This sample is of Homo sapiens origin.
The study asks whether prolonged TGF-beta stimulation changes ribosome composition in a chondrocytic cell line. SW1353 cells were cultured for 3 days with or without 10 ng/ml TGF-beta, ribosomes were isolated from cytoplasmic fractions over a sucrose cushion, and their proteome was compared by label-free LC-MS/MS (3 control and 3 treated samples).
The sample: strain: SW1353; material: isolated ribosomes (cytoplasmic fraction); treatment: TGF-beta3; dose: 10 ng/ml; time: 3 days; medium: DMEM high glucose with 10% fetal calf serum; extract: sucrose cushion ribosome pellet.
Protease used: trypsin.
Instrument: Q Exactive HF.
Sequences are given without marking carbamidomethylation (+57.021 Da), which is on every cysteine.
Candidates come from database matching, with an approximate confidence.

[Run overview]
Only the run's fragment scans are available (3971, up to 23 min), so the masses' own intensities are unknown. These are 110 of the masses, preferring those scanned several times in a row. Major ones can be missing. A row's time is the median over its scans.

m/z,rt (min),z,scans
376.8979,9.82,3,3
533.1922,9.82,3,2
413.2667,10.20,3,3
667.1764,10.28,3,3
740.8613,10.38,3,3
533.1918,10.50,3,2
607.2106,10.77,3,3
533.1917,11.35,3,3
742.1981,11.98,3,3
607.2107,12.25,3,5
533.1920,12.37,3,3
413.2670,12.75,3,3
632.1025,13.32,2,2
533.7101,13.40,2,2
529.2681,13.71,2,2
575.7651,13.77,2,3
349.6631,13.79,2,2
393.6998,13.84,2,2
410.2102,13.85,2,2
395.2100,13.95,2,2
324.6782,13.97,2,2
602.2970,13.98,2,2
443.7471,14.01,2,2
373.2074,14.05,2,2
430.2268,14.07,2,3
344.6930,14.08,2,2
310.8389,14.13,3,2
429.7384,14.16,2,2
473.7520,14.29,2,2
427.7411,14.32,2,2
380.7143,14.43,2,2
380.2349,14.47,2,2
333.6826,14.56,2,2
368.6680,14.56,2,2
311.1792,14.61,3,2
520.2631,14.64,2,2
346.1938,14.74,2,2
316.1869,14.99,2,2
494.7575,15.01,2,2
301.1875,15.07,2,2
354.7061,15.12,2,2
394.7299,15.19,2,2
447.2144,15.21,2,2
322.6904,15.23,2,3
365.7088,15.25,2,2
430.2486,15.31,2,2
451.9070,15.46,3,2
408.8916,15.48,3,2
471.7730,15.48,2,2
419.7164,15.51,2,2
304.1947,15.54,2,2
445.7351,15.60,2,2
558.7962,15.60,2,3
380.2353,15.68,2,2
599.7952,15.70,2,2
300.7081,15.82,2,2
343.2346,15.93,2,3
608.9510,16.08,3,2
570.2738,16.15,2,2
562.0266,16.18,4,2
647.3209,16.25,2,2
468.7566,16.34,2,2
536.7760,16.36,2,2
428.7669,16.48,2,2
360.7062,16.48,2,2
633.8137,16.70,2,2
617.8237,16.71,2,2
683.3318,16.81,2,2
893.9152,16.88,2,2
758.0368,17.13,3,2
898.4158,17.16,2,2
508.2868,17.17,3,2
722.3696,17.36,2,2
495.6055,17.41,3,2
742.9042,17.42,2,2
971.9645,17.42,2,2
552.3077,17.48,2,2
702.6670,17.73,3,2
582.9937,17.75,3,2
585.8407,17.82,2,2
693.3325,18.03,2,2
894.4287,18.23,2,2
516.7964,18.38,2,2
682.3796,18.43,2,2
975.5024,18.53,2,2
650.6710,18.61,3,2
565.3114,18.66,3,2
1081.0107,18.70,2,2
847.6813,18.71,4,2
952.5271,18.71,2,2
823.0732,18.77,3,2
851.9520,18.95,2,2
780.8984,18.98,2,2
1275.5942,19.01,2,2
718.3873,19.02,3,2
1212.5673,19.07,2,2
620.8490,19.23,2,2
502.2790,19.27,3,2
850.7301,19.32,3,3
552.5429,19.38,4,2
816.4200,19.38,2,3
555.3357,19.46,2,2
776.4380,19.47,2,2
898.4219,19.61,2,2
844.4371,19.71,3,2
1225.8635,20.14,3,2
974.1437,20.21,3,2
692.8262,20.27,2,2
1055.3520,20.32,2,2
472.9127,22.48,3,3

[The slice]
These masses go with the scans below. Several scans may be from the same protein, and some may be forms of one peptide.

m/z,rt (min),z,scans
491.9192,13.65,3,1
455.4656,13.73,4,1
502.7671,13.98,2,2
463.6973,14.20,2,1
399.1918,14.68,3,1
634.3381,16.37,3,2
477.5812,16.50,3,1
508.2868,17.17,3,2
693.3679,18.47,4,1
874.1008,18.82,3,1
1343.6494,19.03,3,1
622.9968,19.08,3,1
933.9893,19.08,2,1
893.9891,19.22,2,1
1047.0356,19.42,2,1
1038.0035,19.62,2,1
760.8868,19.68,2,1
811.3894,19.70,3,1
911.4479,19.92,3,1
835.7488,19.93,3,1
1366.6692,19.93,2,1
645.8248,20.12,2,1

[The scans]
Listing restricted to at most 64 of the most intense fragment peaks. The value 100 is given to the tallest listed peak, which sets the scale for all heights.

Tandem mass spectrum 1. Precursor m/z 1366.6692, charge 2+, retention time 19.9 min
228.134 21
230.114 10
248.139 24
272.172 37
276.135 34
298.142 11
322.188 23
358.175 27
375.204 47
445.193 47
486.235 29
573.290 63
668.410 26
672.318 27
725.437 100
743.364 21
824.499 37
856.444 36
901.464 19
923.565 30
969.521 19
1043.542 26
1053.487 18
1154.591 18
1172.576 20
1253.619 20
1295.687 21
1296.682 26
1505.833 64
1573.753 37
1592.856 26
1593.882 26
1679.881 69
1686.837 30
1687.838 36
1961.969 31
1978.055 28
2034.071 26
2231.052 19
Interpreted peaks: 573.290 [y5] | 445.193 [y4] | 375.204 [b3] | 1573.753 [y14] | 1687.838 [y15 13C] | 276.135 [b2] | 1686.837 [y15] | 486.235 [b4-NH3] | 358.175 [b3-NH3] | 672.318 [b5-NH3] | 1043.542 [y10] | 248.139 [a2] | 1172.576 [y11] | 901.464 [y8] | 298.142 [internal PAE]
Best hit: QFVQWDELLCQLEAATQVKPAEE (90%)

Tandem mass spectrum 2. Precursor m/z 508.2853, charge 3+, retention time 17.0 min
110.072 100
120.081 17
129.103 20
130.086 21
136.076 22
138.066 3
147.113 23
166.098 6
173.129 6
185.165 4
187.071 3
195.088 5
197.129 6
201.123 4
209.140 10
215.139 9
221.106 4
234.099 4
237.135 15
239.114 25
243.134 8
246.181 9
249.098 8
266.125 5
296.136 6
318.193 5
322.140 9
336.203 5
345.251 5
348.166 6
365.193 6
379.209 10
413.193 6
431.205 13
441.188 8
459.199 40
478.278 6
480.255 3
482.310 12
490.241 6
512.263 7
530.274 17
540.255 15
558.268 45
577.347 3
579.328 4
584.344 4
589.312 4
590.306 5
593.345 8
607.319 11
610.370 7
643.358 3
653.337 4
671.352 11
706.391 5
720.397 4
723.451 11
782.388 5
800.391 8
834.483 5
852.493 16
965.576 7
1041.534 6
Interpreted peaks: 110.072 [H immonium] | 558.268 [b5] | 459.199 [b4] | 239.114 [b2] | 147.113 [y1] | 136.076 [Y immonium] | 130.086 [y1-NH3] | 129.103 [y1-H2O] | 530.274 [a5] | 852.493 [y7] | 540.255 [b5-H2O] | 237.135 [internal HV] | 431.205 [a4] | 482.310 [y4] | 723.451 [y6] | 671.352 [b6] | 379.209 [internal LQH] | 209.140 [internal HV-CO] | 215.139 [internal IE-CO] | 322.140 [internal TGY] | 246.181 [y2] | 593.345 [y5-NH3] | 441.188 [b4-H2O] | 243.134 [internal IE] | 800.391 [b7] | 610.370 [y5] | 512.263 [b9-H2O++] | 965.576 [y8] | 365.193 [internal QHV] | 173.129 [y3++] | 296.136 [b3] | 1041.534 [b9] | 478.278 [internal LQHV] | 266.125 [internal QH] | 834.483 [y7-H2O] | 345.251 [y3] | 782.388 [b7-H2O] | 336.203 [internal HVV] | 221.106 [b2-H2O] | 653.337 [b6-H2O] | 643.358 [a6]
Best hit: HTGYVIELQHVVK (99%)

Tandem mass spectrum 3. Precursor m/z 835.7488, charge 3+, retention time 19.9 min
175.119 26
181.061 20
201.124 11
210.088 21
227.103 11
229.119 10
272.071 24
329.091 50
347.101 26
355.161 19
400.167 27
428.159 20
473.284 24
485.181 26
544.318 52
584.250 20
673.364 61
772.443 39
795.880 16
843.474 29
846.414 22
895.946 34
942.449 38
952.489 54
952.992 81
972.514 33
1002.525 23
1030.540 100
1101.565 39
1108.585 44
Interpreted peaks: 1030.540 [y19++] | 952.992 [y17++ 13C] | 673.364 [y6] | 952.489 [y17++] | 544.318 [y5] | 329.091 [b3-H2O] | 1108.585 [y21++] | 1101.565 [y10] | 772.443 [y7] | 895.946 [y16++] | 972.514 [y9] | 843.474 [y8] | 347.101 [b3] | 175.119 [y1] | 485.181 [b5-H2O] | 473.284 [y4] | 272.071 [b2-H2O] | 846.414 [y15++] | 584.250 [b6-H2O] | 428.159 [b4-H2O] | 795.880 [y14++] | 201.124 [internal VT] | 229.119 [internal VE]
Best hit: ECGVGVIVTPEQIEEAVEAAINR and a sodium ion in place of a proton (+21.982 Da), position not fixed by the fragments (90%)

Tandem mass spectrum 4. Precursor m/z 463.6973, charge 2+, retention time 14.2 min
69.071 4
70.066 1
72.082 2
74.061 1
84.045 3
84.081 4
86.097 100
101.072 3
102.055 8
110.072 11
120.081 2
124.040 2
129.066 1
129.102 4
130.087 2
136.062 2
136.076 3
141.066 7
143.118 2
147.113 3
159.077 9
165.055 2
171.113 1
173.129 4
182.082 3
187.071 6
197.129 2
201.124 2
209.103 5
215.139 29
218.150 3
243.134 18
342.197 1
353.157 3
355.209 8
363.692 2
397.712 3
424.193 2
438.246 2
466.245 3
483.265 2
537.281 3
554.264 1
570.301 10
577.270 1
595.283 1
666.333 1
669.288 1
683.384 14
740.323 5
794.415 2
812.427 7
Interpreted peaks: 159.077 [a2] | 102.055 [E immonium] | 187.071 [b2] | 740.323 [y6] | 84.045 [E-H2O immonium] | 136.076 [Y immonium] | 182.082 [y1] | 74.061 [T immonium] | 669.288 [y5] | 554.264 [y4]
Best hit: GEADRDTY (75%)

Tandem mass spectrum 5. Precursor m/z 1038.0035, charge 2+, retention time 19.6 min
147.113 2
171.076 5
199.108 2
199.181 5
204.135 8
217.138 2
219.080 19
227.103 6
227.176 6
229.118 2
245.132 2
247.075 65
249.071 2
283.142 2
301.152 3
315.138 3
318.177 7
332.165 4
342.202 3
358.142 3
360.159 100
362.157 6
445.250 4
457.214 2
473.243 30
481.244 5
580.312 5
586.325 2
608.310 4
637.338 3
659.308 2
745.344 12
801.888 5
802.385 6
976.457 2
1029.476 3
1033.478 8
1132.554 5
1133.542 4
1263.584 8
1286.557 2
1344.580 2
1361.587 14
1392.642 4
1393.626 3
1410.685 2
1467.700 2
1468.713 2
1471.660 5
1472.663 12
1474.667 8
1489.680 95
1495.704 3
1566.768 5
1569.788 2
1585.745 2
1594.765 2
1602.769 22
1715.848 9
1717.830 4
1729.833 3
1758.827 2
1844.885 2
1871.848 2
Interpreted peaks: none made
Best hit: unidentified

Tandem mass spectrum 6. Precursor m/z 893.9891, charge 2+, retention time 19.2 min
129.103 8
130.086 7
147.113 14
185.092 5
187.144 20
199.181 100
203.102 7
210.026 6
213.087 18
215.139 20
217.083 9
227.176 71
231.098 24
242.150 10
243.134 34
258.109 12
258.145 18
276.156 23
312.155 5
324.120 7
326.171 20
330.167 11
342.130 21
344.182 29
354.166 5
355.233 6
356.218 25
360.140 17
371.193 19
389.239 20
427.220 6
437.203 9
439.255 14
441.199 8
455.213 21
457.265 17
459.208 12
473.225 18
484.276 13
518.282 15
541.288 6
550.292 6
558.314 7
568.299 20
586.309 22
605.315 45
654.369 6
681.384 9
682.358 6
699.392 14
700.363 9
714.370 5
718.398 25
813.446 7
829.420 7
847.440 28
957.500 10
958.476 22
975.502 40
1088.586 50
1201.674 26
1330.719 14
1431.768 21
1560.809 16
Interpreted peaks: 199.181 [a2] | 227.176 [b2] | 1088.586 [y9] | 605.315 [y5] | 975.502 [y8] | 243.134 [internal LE] | 344.182 [internal LET] | 847.440 [y7] | 1201.674 [y10] | 718.398 [y6] | 356.218 [b3] | 231.098 [internal ET] | 276.156 [y2] | 958.476 [y8-NH3] | 586.309 [b5] | 1431.768 [y12] | 342.130 [internal ETE-H2O] | 568.299 [b5-H2O] | 215.139 [internal LE-CO] | 326.171 [internal LET-H2O] | 389.239 [y3] | 371.193 [internal LQE] | 213.087 [internal ET-H2O] | 258.145 [y2-H2O] | 473.225 [internal LETE] | 457.265 [b4] | 360.140 [internal ETE] | 1560.809 [y13] | 518.282 [y4] | 147.113 [y1] | 699.392 [b6] | 1330.719 [y11] | 439.255 [b4-H2O] | 484.276 [internal ELLQ] | 459.208 [internal EISE] | 258.109 [internal QE] | 330.167 [internal EIS] | 242.150 [internal LQ] | 681.384 [b6-H2O] | 217.083 [internal SE] | 129.103 [y1-H2O] | 203.102 [internal ET-CO] | 130.086 [y1-NH3] | 558.314 [a5] | 355.233 [internal LLQ] | 312.155 [internal EIS-H2O]
Best hit: LLETELLQEISEIEK (99%)

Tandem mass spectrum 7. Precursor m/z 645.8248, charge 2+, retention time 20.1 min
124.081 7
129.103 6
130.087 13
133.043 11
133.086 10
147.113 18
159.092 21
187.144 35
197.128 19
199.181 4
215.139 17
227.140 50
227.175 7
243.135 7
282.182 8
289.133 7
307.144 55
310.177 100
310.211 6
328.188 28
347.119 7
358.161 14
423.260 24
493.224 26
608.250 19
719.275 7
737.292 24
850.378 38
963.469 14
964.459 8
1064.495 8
Interpreted peaks: 310.177 [b3-H2O] | 307.144 [y2] | 227.140 [b2] | 850.378 [y6] | 187.144 [internal LT-CO] | 328.188 [b3] | 493.224 [y3] | 423.260 [b4-H2O] | 737.292 [y5] | 159.092 [W immonium] | 608.250 [y4] | 197.128 [internal LT-H2O] | 147.113 [y1] | 215.139 [internal LT] | 963.469 [y7] | 358.161 [internal LED] | 130.087 [y1-NH3] | 133.043 [C(cam) immonium] | 289.133 [y2-H2O] | 243.135 [internal LE] | 227.175 [internal LL] | 719.275 [y5-H2O] | 347.119 [internal WC] | 129.103 [y1-H2O] | 199.181 [internal LL-CO]
Best hit: [+42.0106]-ALTLLEDWCK (99%)

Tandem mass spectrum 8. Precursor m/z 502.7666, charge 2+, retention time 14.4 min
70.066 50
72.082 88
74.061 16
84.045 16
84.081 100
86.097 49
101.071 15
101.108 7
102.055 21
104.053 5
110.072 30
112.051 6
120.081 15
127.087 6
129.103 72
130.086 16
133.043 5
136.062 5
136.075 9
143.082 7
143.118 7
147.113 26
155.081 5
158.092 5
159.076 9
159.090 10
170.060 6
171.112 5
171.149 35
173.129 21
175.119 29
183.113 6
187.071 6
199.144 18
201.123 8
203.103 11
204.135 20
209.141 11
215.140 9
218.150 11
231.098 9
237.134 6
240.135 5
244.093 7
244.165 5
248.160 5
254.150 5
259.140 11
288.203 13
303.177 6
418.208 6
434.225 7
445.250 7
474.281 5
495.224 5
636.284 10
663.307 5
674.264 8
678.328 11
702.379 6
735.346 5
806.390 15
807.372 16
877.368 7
Interpreted peaks: 84.081 [K-NH3 immonium] | 72.082 [V immonium] | 129.103 [y1-H2O] | 171.149 [a2] | 147.113 [y1] | 102.055 [E immonium] | 199.144 [b2] | 84.045 [E-H2O immonium] | 74.061 [T immonium] | 130.086 [y1-NH3] | 806.390 [y8] | 636.284 [y6] | 101.108 [K immonium] | 434.225 [y4] | 248.160 [y2] | 735.346 [y7]
Best hit: VVAVSDGETK (99%)

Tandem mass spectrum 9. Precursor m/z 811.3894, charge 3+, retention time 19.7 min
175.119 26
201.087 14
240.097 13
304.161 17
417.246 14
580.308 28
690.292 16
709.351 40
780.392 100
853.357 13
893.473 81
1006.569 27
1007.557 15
Interpreted peaks: 780.392 [y6] | 893.473 [y7] | 709.351 [y5] | 580.308 [y4] | 1006.569 [y8] | 175.119 [y1] | 304.161 [y2] | 690.292 [b6] | 417.246 [y3] | 201.087 [internal AE] | 853.357 [b7]
Best hit: VGSEWMYSSAAEQLLAEYLER (99%)

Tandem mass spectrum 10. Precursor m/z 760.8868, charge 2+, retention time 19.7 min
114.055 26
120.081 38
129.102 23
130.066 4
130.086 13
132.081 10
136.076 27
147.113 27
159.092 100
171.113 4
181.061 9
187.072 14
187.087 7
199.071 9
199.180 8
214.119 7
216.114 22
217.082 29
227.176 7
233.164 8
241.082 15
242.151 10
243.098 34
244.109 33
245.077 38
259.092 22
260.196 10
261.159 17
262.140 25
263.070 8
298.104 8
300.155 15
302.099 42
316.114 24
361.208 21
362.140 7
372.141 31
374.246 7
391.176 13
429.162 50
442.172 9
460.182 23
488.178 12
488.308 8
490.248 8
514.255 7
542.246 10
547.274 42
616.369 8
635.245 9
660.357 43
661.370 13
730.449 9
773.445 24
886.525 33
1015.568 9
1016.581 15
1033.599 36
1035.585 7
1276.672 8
Interpreted peaks: 159.092 [W immonium] | 660.357 [y6] | 547.274 [y5] | 302.099 [b3] | 120.081 [F immonium] | 245.077 [b2] | 1033.599 [y9] | 244.109 [internal GW] | 886.525 [y8] | 217.082 [a2] | 147.113 [y1] | 262.140 [y2] | 773.445 [y7] | 460.182 [a4] | 129.102 [y1-H2O] | 216.114 [internal GW-CO] | 361.208 [y3] | 261.159 [internal FL] | 300.155 [internal LGE] | 187.072 [internal EG] | 391.176 [internal GWF] | 130.086 [y1-NH3] | 488.178 [b4] | 635.245 [b5] | 199.180 [internal LI-CO] | 233.164 [internal FL-CO] | 490.248 [y4] | 374.246 [internal FLI] | 227.176 [internal LI] | 171.113 [internal LG]
Best hit: DEGWFLILGEVDK (99%)

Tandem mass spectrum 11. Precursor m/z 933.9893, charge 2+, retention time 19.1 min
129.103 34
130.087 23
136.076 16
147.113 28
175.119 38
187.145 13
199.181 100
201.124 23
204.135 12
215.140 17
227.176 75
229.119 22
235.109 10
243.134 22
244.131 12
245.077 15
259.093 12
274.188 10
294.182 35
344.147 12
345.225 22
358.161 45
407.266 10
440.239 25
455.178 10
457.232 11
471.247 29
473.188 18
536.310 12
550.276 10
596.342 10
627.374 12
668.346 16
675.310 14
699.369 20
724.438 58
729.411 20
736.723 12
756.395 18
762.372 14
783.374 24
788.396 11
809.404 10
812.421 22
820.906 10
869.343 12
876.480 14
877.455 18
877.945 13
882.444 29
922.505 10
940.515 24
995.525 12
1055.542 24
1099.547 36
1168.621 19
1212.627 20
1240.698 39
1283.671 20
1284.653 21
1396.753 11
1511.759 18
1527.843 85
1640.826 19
Interpreted peaks: 199.181 [a2] | 227.176 [b2] | 358.161 [internal LED] | 294.182 [y2] | 129.103 [y1-H2O] | 471.247 [b4] | 147.113 [y1] | 1055.542 [b9] | 940.515 [y7] | 130.087 [y1-NH3] | 812.421 [y6] | 1283.671 [y10] | 699.369 [b6] | 1168.621 [y9] | 1640.826 [y13] | 877.455 [y14++] | 756.395 [y12++] | 1511.759 [y12] | 473.188 [internal EDLD] | 536.310 [y4] | 344.147 [internal DLD] | 1396.753 [y11] | 457.232 [internal DLDL] | 820.906 [y13++] | 922.505 [y7-H2O] | 407.266 [y3]
Best hit: ILEDLDLDKFEELFK (99%)

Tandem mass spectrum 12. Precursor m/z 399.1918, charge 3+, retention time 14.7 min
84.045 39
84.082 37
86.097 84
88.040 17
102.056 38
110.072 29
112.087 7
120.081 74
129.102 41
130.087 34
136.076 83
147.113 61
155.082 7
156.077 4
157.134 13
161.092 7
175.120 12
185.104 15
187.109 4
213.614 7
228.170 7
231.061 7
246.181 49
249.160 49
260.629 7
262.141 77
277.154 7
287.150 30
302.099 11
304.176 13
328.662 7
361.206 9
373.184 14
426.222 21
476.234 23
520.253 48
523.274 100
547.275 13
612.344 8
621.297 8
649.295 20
Interpreted peaks: 120.081 [F immonium] | 147.113 [y1] | 246.181 [y2] | 520.253 [b4] | 129.102 [y1-H2O] | 84.045 [E-H2O immonium] | 102.056 [E immonium] | 84.082 [K-NH3 immonium] | 130.087 [y1-NH3] | 287.150 [b2-NH3] | 476.234 [y4] | 649.295 [b5] | 88.040 [D immonium] | 373.184 [internal RTD] | 304.176 [b2] | 547.275 [y5] | 302.099 [internal ADD] | 361.206 [y3] | 621.297 [a5] | 228.170 [y2-H2O] | 260.629 [b4++] | 112.087 [R-NH3 immonium]
Best hit: FRTDEADDVK (99%)

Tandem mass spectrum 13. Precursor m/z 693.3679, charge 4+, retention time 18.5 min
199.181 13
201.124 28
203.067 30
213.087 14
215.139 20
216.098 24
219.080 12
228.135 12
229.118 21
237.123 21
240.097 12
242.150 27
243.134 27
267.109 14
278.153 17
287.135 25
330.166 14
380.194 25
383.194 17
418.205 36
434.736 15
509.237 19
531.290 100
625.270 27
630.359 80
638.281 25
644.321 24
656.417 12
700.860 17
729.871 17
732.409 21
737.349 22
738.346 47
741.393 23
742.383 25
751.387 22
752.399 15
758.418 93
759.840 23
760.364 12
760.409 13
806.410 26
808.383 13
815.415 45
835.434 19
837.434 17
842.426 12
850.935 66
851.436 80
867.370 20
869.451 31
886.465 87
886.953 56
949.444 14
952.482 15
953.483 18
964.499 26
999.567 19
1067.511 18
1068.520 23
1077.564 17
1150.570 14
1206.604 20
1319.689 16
Interpreted peaks: 531.290 [y4] | 758.418 [y6] | 851.436 [b15++ 13C] | 630.359 [y5] | 850.935 [b15++] | 815.415 [b14++] | 418.205 [y3] | 869.451 [y7-NH3] | 201.124 [internal EV-CO] | 242.150 [internal QL] | 243.134 [b2] | 806.410 [b14-H2O++] | 380.194 [b3] | 742.383 [b13-H2O++] | 287.135 [y2-NH3] | 638.281 [b5] | 644.321 [b11++] | 741.393 [y6-NH3] | 751.387 [b13++] | 737.349 [b6] | 229.118 [internal EV] | 215.139 [a2] | 509.237 [b4] | 999.567 [y8] | 700.860 [b12++] | 434.736 [y7-H2O++] | 1150.570 [b10] | 267.109 [internal EH] | 808.383 [b7] | 842.426 [b15-NH3++] | 228.135 [internal QV]
Best hit: LEHEEVATQLHLTQAALQQVLNER (99%)

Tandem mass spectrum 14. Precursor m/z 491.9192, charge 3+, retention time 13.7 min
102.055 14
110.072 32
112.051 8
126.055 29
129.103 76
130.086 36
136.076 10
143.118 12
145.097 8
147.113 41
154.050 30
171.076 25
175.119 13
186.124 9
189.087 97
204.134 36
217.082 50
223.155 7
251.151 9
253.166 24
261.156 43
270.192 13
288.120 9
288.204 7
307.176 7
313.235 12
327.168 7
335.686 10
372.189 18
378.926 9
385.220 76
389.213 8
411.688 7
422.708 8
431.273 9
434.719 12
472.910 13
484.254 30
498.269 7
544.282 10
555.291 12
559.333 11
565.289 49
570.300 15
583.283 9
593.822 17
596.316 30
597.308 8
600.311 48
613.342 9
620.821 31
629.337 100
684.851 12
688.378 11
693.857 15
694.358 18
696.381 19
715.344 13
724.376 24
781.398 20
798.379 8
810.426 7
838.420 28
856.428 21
Interpreted peaks: 629.337 [y10++] | 189.087 [a2] | 129.103 [y1-H2O] | 217.082 [b2] | 147.113 [y1] | 130.086 [y1-NH3] | 620.821 [y10-NH3++] | 694.358 [y11++ 13C] | 593.822 [y9++] | 693.857 [y11++] | 102.055 [E immonium] | 684.851 [y11-H2O++] | 559.333 [y4] | 688.378 [y5] | 544.282 [y8++] | 335.686 [y5-H2O++] | 288.120 [b3] | 431.273 [y3] | 327.168 [b6-H2O++]
Best hit: SEAVRQDEQQRK (99%)

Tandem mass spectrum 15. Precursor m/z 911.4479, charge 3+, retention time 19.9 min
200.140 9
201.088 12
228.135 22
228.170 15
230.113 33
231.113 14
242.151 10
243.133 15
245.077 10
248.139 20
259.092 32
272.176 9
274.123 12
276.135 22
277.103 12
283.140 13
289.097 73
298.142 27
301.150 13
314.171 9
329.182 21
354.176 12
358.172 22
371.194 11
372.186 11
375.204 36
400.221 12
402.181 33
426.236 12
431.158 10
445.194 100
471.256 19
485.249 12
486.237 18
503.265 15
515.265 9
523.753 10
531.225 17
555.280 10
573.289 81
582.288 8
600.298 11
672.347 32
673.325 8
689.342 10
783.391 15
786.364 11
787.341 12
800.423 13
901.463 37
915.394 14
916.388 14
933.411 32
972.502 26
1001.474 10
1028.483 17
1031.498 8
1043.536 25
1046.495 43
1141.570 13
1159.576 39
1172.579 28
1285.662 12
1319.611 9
The same neutral mass as scan 1, at another charge and at about the same time. The peaks in common include that scan's b2, b3, y4, y5, y8, y10 and y11.
Interpreted peaks: 445.194 [y4] | 573.289 [y5] | 289.097 [internal CQ] | 1046.495 [b8] | 1159.576 [b9] | 901.463 [y8] | 375.204 [b3] | 230.113 [internal TQ] | 402.181 [internal LCQ] | 259.092 [y2-H2O] | 933.411 [b7] | 1172.579 [y11] | 298.142 [internal PAE] | 972.502 [y9] | 1043.536 [y10] | 228.135 [internal VQ] | 276.135 [b2] | 329.182 [internal TQV] | 248.139 [a2] | 486.237 [b4-NH3] | 1028.483 [b8-H2O] | 531.225 [internal CQLE] | 503.265 [b4] | 243.133 [internal EL] | 228.170 [internal VK] | 783.391 [y7-NH3] | 916.388 [b7-NH3] | 915.394 [b7-H2O] | 1141.570 [b9-H2O] | 283.140 [internal ATQ-H2O] | 301.150 [internal ATQ] | 800.423 [y7] | 787.341 [b6-NH3] | 274.123 [internal LC] | 277.103 [y2] | 485.249 [b4-H2O] | 1285.662 [y12] | 400.221 [internal ATQV] | 201.088 [internal EA] | 426.236 [internal KPAE] | 372.186 [internal AATQ] | 786.364 [b6-H2O] | 371.194 [internal QLE] | 555.280 [y5-H2O] | 242.151 [internal QL] | 245.077 [internal DE] | 431.158 [internal WDE] | 689.342 [b5] | 200.140 [internal VQ-CO] | 314.171 [internal LEA] | 515.265 [internal LLCQ] | 1319.611 [b10]
Best hit: QFVQWDELLCQLEAATQVKPAEE (99%)

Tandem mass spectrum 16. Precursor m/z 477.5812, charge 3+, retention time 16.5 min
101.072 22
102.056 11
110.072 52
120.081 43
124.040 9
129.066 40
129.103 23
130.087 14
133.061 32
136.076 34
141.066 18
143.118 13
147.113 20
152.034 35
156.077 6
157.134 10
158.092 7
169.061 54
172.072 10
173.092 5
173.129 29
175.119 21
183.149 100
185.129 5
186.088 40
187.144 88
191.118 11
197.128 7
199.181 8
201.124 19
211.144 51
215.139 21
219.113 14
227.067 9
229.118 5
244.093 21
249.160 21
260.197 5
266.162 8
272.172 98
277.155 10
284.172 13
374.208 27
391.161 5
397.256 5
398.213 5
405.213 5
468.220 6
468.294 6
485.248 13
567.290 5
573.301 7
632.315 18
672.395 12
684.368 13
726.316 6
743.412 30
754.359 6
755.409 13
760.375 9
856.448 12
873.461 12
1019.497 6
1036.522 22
Interpreted peaks: 110.072 [H immonium] | 120.081 [F immonium] | 129.103 [y1-H2O] | 101.072 [Q immonium] | 244.093 [b2] | 147.113 [y1] | 130.087 [y1-NH3] | 755.409 [y7] | 684.368 [y6] | 856.448 [y8] | 102.056 [E immonium] | 227.067 [b2-NH3] | 468.294 [y4] | 260.197 [y2] | 391.161 [b3] | 397.256 [y3]
Best hit: DQFALTASEAHLK (99%)

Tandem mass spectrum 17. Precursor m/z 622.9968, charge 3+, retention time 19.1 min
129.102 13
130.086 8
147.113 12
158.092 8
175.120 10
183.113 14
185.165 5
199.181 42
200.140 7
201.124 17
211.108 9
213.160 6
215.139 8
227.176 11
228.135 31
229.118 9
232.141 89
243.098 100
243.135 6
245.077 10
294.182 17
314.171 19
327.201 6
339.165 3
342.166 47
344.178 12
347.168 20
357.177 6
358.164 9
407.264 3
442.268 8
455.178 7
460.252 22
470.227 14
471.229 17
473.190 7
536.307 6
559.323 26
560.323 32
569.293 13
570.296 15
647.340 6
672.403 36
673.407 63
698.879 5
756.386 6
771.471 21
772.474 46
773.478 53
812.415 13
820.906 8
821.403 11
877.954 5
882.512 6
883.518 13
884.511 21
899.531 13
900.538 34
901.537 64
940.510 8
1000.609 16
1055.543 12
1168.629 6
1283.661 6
The same neutral mass as scan 11, at another charge and at about the same time. Recurring here: scan 11's y3, y4, y6, y7, y9, y10, y12++ and y13++.
Interpreted peaks: 199.181 [a2] | 294.182 [y2] | 129.102 [y1-H2O] | 812.415 [y6] | 147.113 [y1] | 1055.543 [b9] | 821.403 [y13++ 13C] | 227.176 [b2] | 940.510 [y7] | 130.086 [y1-NH3] | 820.906 [y13++] | 1168.629 [y9] | 1283.661 [y10] | 536.307 [y4] | 756.386 [y12++] | 647.340 [y5-H2O] | 698.879 [y11++] | 407.264 [y3]
Best hit: ILEDLDLDKFEELFK (90%)

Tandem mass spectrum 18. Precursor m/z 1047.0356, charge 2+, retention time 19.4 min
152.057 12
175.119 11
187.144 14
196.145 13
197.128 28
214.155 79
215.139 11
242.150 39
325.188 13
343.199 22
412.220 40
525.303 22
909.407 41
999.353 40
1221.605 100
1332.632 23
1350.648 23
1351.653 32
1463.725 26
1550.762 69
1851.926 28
Interpreted peaks: 1221.605 [y12] | 214.155 [a2] | 1550.762 [y15] | 412.220 [b4-H2O] | 242.150 [b2] | 1351.653 [y13 13C] | 197.128 [internal IT-H2O] | 1851.926 [y18] | 1463.725 [y14] | 1332.632 [y13-H2O] | 1350.648 [y13] | 343.199 [b3] | 525.303 [b5-H2O] | 187.144 [internal IT-CO] | 325.188 [b3-H2O] | 215.139 [internal IT]
Best hit: QITSISIEPGVEVEVTIADA with a sodium ion in place of a proton (+21.982 Da); the site is not settled (40%)

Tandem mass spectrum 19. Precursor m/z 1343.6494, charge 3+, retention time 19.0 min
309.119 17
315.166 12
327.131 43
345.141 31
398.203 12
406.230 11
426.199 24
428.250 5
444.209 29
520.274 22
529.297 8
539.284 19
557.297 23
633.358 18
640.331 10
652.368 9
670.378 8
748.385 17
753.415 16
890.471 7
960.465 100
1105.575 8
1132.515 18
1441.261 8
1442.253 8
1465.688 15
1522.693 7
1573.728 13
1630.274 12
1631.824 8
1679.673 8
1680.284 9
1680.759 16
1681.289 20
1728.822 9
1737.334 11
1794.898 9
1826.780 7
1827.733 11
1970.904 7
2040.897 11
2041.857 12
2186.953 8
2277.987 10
Interpreted peaks: 960.465 [y9] | 327.131 [b3-H2O] | 345.141 [b3] | 444.209 [b4] | 426.199 [b4-H2O] | 557.297 [b5] | 520.274 [y5] | 539.284 [b5-H2O] | 1132.515 [y11] | 633.358 [y6] | 748.385 [y7] | 753.415 [b7-H2O] | 315.166 [internal SQV] | 406.230 [y4] | 652.368 [b6-H2O] | 1680.284 [y30++] | 670.378 [b6] | 1679.673 [y15] | 529.297 [a5] | 1522.693 [y27++] | 428.250 [internal SQVL]
Best hit: ESQVLLTLTNPVENLTHVTLFECEEGDPDDINSTAK (90%)

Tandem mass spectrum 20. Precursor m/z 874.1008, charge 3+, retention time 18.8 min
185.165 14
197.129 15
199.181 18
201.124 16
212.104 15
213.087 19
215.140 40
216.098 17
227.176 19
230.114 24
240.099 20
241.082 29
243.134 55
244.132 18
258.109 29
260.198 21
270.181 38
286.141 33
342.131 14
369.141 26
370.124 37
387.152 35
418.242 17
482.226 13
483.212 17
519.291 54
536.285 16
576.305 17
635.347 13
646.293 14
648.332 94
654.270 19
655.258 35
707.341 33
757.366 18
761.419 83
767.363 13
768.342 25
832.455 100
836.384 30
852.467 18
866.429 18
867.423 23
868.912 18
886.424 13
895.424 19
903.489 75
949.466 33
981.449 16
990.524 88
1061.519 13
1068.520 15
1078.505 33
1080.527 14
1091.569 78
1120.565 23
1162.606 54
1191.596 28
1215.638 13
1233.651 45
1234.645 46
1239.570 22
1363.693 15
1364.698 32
Interpreted peaks: 832.455 [y8] | 648.332 [y6] | 990.524 [y10] | 761.419 [y7] | 1091.569 [y11] | 903.489 [y9] | 243.134 [internal EL] | 1162.606 [y12] | 519.291 [y5] | 1234.645 [y13 13C] | 1233.651 [y13] | 215.140 [internal EL-CO] | 370.124 [b3-NH3] | 387.152 [b3] | 655.258 [b6-NH3] | 286.141 [internal LGD] | 1364.698 [y14] | 241.082 [b2-NH3] | 258.109 [b2] | 369.141 [b3-H2O] | 768.342 [b7-NH3] | 230.114 [a2] | 867.423 [b8-NH3] | 1239.570 [b11-NH3] | 240.099 [b2-H2O] | 654.270 [b6-H2O] | 866.429 [b8-H2O] | 244.132 [internal DK] | 418.242 [y4] | 483.212 [b4-NH3] | 981.449 [b9-H2O] | 482.226 [b4-H2O] | 767.363 [b7-H2O] | 1215.638 [y13-H2O]
Best hit: QEELGDLVDKEMAATSAAIETATAR (99%)

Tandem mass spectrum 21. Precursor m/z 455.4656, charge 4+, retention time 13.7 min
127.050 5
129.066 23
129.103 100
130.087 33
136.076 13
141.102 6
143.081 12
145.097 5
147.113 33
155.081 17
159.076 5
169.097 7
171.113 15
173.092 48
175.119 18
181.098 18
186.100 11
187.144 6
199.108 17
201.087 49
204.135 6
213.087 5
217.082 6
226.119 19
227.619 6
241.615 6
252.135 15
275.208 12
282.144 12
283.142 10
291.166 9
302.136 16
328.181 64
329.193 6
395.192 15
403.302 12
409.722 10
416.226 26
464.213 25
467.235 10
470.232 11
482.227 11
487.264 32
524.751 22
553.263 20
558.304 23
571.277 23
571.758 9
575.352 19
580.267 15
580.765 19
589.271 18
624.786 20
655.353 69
Interpreted peaks: 129.103 [y1-H2O] | 201.087 [b2] | 173.092 [a2] | 130.087 [y1-NH3] | 147.113 [y1] | 571.277 [b6] | 524.751 [y9++] | 553.263 [b6-H2O] | 624.786 [y11++] | 575.352 [y5] | 580.765 [y10-H2O++ 13C] | 589.271 [y10++] | 302.136 [b3] | 580.267 [y10-H2O++] | 403.302 [y3] | 275.208 [y2] | 482.227 [b5-H2O] | 467.235 [y8++] | 409.722 [y7++]
Best hit: AETPTAAEDDNEGDKKK (99%)

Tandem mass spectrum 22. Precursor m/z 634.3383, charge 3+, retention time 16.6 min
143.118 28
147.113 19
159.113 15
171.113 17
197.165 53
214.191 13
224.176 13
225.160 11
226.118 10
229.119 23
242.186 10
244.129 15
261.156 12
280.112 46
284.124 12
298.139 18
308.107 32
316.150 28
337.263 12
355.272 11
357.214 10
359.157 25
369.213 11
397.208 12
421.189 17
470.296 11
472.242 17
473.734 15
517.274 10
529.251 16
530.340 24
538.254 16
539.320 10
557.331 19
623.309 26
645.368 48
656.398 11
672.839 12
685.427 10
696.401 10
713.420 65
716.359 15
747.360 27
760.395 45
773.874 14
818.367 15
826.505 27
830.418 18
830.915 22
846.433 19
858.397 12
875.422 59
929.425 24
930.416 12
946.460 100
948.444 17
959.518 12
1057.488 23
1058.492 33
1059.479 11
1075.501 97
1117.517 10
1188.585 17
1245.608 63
Interpreted peaks: 946.460 [y8] | 1075.501 [y9] | 713.420 [b7] | 1245.608 [y11] | 875.422 [y7] | 645.368 [y5] | 760.395 [y6] | 316.150 [internal LDS] | 143.118 [internal GI-CO] | 826.505 [b8] | 623.309 [y11++] | 359.157 [internal DSVG] | 530.340 [y4] | 929.425 [y8-NH3] | 229.119 [internal LD] | 1057.488 [y9-H2O] | 830.915 [y15++ 13C] | 147.113 [y1] | 557.331 [b5] | 298.139 [internal LDS-H2O] | 830.418 [y15++] | 171.113 [internal GI] | 1188.585 [y10] | 538.254 [y9++] | 529.251 [y9-H2O++] | 473.734 [y8++] | 244.129 [y2-NH3] | 716.359 [y13++] | 773.874 [y14++] | 224.176 [b2-H2O] | 214.191 [a2] | 858.397 [y7-NH3] | 261.156 [y2] | 337.263 [b3-H2O] | 672.839 [y12++] | 355.272 [b3] | 470.296 [b4] | 656.398 [b6] | 225.160 [b2-NH3] | 539.320 [b5-H2O] | 242.186 [b2] | 685.427 [a7] | 357.214 [b7++]
Best hit: KILDSVGIEADDDRLNK (99%)
Looks chimeric with: CFIVGADNVGSK, charge 2, m/z 633.81; its peaks: 308.107 [b2] | 421.189 [b3] | 747.360 [y8] | 846.433 [y9] | 959.518 [y10]

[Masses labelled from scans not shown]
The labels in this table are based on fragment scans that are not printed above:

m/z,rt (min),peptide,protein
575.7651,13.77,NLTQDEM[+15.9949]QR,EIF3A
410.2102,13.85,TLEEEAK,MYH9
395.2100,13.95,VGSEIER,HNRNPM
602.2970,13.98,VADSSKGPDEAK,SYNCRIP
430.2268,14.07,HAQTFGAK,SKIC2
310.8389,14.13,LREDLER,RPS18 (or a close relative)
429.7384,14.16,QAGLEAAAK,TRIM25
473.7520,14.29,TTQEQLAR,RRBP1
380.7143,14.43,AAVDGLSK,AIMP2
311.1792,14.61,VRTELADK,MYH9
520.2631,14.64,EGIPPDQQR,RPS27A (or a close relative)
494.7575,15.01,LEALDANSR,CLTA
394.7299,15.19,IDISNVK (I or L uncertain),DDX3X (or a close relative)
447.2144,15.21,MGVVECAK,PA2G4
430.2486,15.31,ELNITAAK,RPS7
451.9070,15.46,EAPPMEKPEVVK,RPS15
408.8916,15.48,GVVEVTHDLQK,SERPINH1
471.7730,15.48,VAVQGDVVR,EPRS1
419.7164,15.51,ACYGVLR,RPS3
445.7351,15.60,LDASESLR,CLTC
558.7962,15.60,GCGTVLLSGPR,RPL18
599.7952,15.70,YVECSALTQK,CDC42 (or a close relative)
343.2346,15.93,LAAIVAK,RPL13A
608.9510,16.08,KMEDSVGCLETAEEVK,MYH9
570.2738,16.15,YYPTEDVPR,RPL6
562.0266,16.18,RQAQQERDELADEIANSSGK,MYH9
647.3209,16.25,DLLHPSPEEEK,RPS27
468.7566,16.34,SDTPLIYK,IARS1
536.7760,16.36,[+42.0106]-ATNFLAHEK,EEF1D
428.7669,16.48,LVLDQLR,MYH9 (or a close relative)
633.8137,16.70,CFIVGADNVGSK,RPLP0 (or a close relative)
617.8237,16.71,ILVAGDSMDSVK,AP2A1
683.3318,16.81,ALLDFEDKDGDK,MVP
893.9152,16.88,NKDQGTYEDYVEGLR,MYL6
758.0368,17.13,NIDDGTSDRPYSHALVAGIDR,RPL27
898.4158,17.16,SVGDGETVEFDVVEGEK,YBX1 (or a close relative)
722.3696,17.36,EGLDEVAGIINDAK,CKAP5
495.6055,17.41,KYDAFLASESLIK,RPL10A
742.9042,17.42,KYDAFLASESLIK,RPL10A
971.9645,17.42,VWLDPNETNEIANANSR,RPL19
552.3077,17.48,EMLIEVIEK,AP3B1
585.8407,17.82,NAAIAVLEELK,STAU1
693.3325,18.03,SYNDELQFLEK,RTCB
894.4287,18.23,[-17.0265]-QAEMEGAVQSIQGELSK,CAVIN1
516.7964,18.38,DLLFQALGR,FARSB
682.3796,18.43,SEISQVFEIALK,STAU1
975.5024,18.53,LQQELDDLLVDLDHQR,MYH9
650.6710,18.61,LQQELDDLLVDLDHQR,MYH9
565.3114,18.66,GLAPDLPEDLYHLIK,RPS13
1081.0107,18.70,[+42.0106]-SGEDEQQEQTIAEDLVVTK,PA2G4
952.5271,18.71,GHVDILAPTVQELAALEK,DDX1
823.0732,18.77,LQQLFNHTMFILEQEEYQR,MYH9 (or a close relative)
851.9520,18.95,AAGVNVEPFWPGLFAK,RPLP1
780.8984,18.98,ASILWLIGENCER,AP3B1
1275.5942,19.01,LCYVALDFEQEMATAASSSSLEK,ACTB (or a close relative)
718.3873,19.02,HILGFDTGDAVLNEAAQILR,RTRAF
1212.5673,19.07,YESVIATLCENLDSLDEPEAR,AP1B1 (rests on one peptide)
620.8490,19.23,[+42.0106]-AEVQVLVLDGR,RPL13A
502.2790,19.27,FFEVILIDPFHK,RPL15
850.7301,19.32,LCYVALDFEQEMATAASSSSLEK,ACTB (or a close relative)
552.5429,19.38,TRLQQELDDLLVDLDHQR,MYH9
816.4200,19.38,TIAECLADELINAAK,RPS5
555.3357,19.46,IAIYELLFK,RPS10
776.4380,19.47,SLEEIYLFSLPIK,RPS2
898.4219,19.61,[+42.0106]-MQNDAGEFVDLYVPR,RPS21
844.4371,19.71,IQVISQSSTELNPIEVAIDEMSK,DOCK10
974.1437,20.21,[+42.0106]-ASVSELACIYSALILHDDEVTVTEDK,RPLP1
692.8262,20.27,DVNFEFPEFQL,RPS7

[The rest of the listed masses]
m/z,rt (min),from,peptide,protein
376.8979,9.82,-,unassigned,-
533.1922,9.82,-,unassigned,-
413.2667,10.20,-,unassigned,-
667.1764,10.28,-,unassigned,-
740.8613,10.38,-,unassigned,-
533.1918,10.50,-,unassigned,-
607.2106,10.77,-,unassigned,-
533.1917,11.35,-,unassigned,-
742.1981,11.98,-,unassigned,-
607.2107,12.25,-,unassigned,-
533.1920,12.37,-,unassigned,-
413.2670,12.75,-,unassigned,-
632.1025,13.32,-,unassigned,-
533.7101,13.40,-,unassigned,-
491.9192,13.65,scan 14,SEAVRQDEQQRK,RRBP1
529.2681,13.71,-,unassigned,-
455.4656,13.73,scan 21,AETPTAAEDDNEGDKKK,EIF5B
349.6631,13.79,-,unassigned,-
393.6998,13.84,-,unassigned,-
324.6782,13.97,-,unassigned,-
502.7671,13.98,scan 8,VVAVSDGETK,XRN1
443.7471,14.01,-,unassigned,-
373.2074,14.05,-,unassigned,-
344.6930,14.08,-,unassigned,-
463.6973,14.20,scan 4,GEADRDTY (uncertain),"RPS10, if the peptide is right"
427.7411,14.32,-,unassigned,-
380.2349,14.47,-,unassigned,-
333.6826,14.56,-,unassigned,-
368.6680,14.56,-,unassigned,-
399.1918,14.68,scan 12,FRTDEADDVK,NEMF
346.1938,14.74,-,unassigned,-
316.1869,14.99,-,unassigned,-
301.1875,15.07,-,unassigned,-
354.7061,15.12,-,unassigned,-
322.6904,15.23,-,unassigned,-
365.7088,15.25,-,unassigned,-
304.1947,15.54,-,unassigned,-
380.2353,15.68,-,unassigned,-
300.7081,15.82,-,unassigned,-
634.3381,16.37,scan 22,KILDSVGIEADDDRLNK,RPLP2
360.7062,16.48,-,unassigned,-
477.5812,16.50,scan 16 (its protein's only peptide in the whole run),DQFALTASEAHLK,FRMD6 (rests on one peptide)
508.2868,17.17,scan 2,HTGYVIELQHVVK,QARS1
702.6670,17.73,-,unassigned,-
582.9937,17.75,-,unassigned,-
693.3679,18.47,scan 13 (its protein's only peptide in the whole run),LEHEEVATQLHLTQAALQQVLNER,TEX13C (rests on one peptide)
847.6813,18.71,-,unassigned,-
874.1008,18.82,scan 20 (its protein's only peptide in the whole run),QEELGDLVDKEMAATSAAIETATAR,HIP1 (rests on one peptide)
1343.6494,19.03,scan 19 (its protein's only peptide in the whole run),ESQVLLTLTNPVENLTHVTLFECEEGDPDDINSTAK,DCTN4 (rests on one peptide)
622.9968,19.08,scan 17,ILEDLDLDKFEELFK,FMNL3
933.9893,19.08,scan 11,ILEDLDLDKFEELFK,FMNL3
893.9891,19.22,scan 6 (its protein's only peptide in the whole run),LLETELLQEISEIEK,DTX3L (rests on one peptide)
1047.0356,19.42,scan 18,QITSISIEPGVEVEVTIADA with a sodium ion in place of a proton (+21.982 Da); the site is not settled (only a guess),"RPS20, if the peptide is right"
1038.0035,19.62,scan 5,unassigned,-
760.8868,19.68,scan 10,DEGWFLILGEVDK,ASCC3
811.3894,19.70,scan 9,VGSEWMYSSAAEQLLAEYLER,XRN1
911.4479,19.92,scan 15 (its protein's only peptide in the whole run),QFVQWDELLCQLEAATQVKPAEE,DCTN3 (rests on one peptide)
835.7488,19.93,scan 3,ECGVGVIVTPEQIEEAVEAAINR + a sodium ion in place of a proton (+21.982 Da) (site open),QARS1
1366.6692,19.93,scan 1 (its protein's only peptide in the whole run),QFVQWDELLCQLEAATQVKPAEE,DCTN3 (rests on one peptide)
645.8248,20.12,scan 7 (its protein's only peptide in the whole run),[+42.0106]-ALTLLEDWCK,PNMA5 (rests on one peptide)
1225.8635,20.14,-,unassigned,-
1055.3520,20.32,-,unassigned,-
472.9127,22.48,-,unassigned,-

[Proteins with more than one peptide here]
- Scans 2 and 3: 2 peptides of Glutamine--tRNA ligase (QARS1, P47897). These scans cover residues 110-132 and 640-652 of its 775 residues.
- Scans 8 and 9: 2 peptides of 5'-3' exoribonuclease 1 (XRN1, Q8IZH2). These scans cover residues 727-736 and 973-993 of its 1706 residues.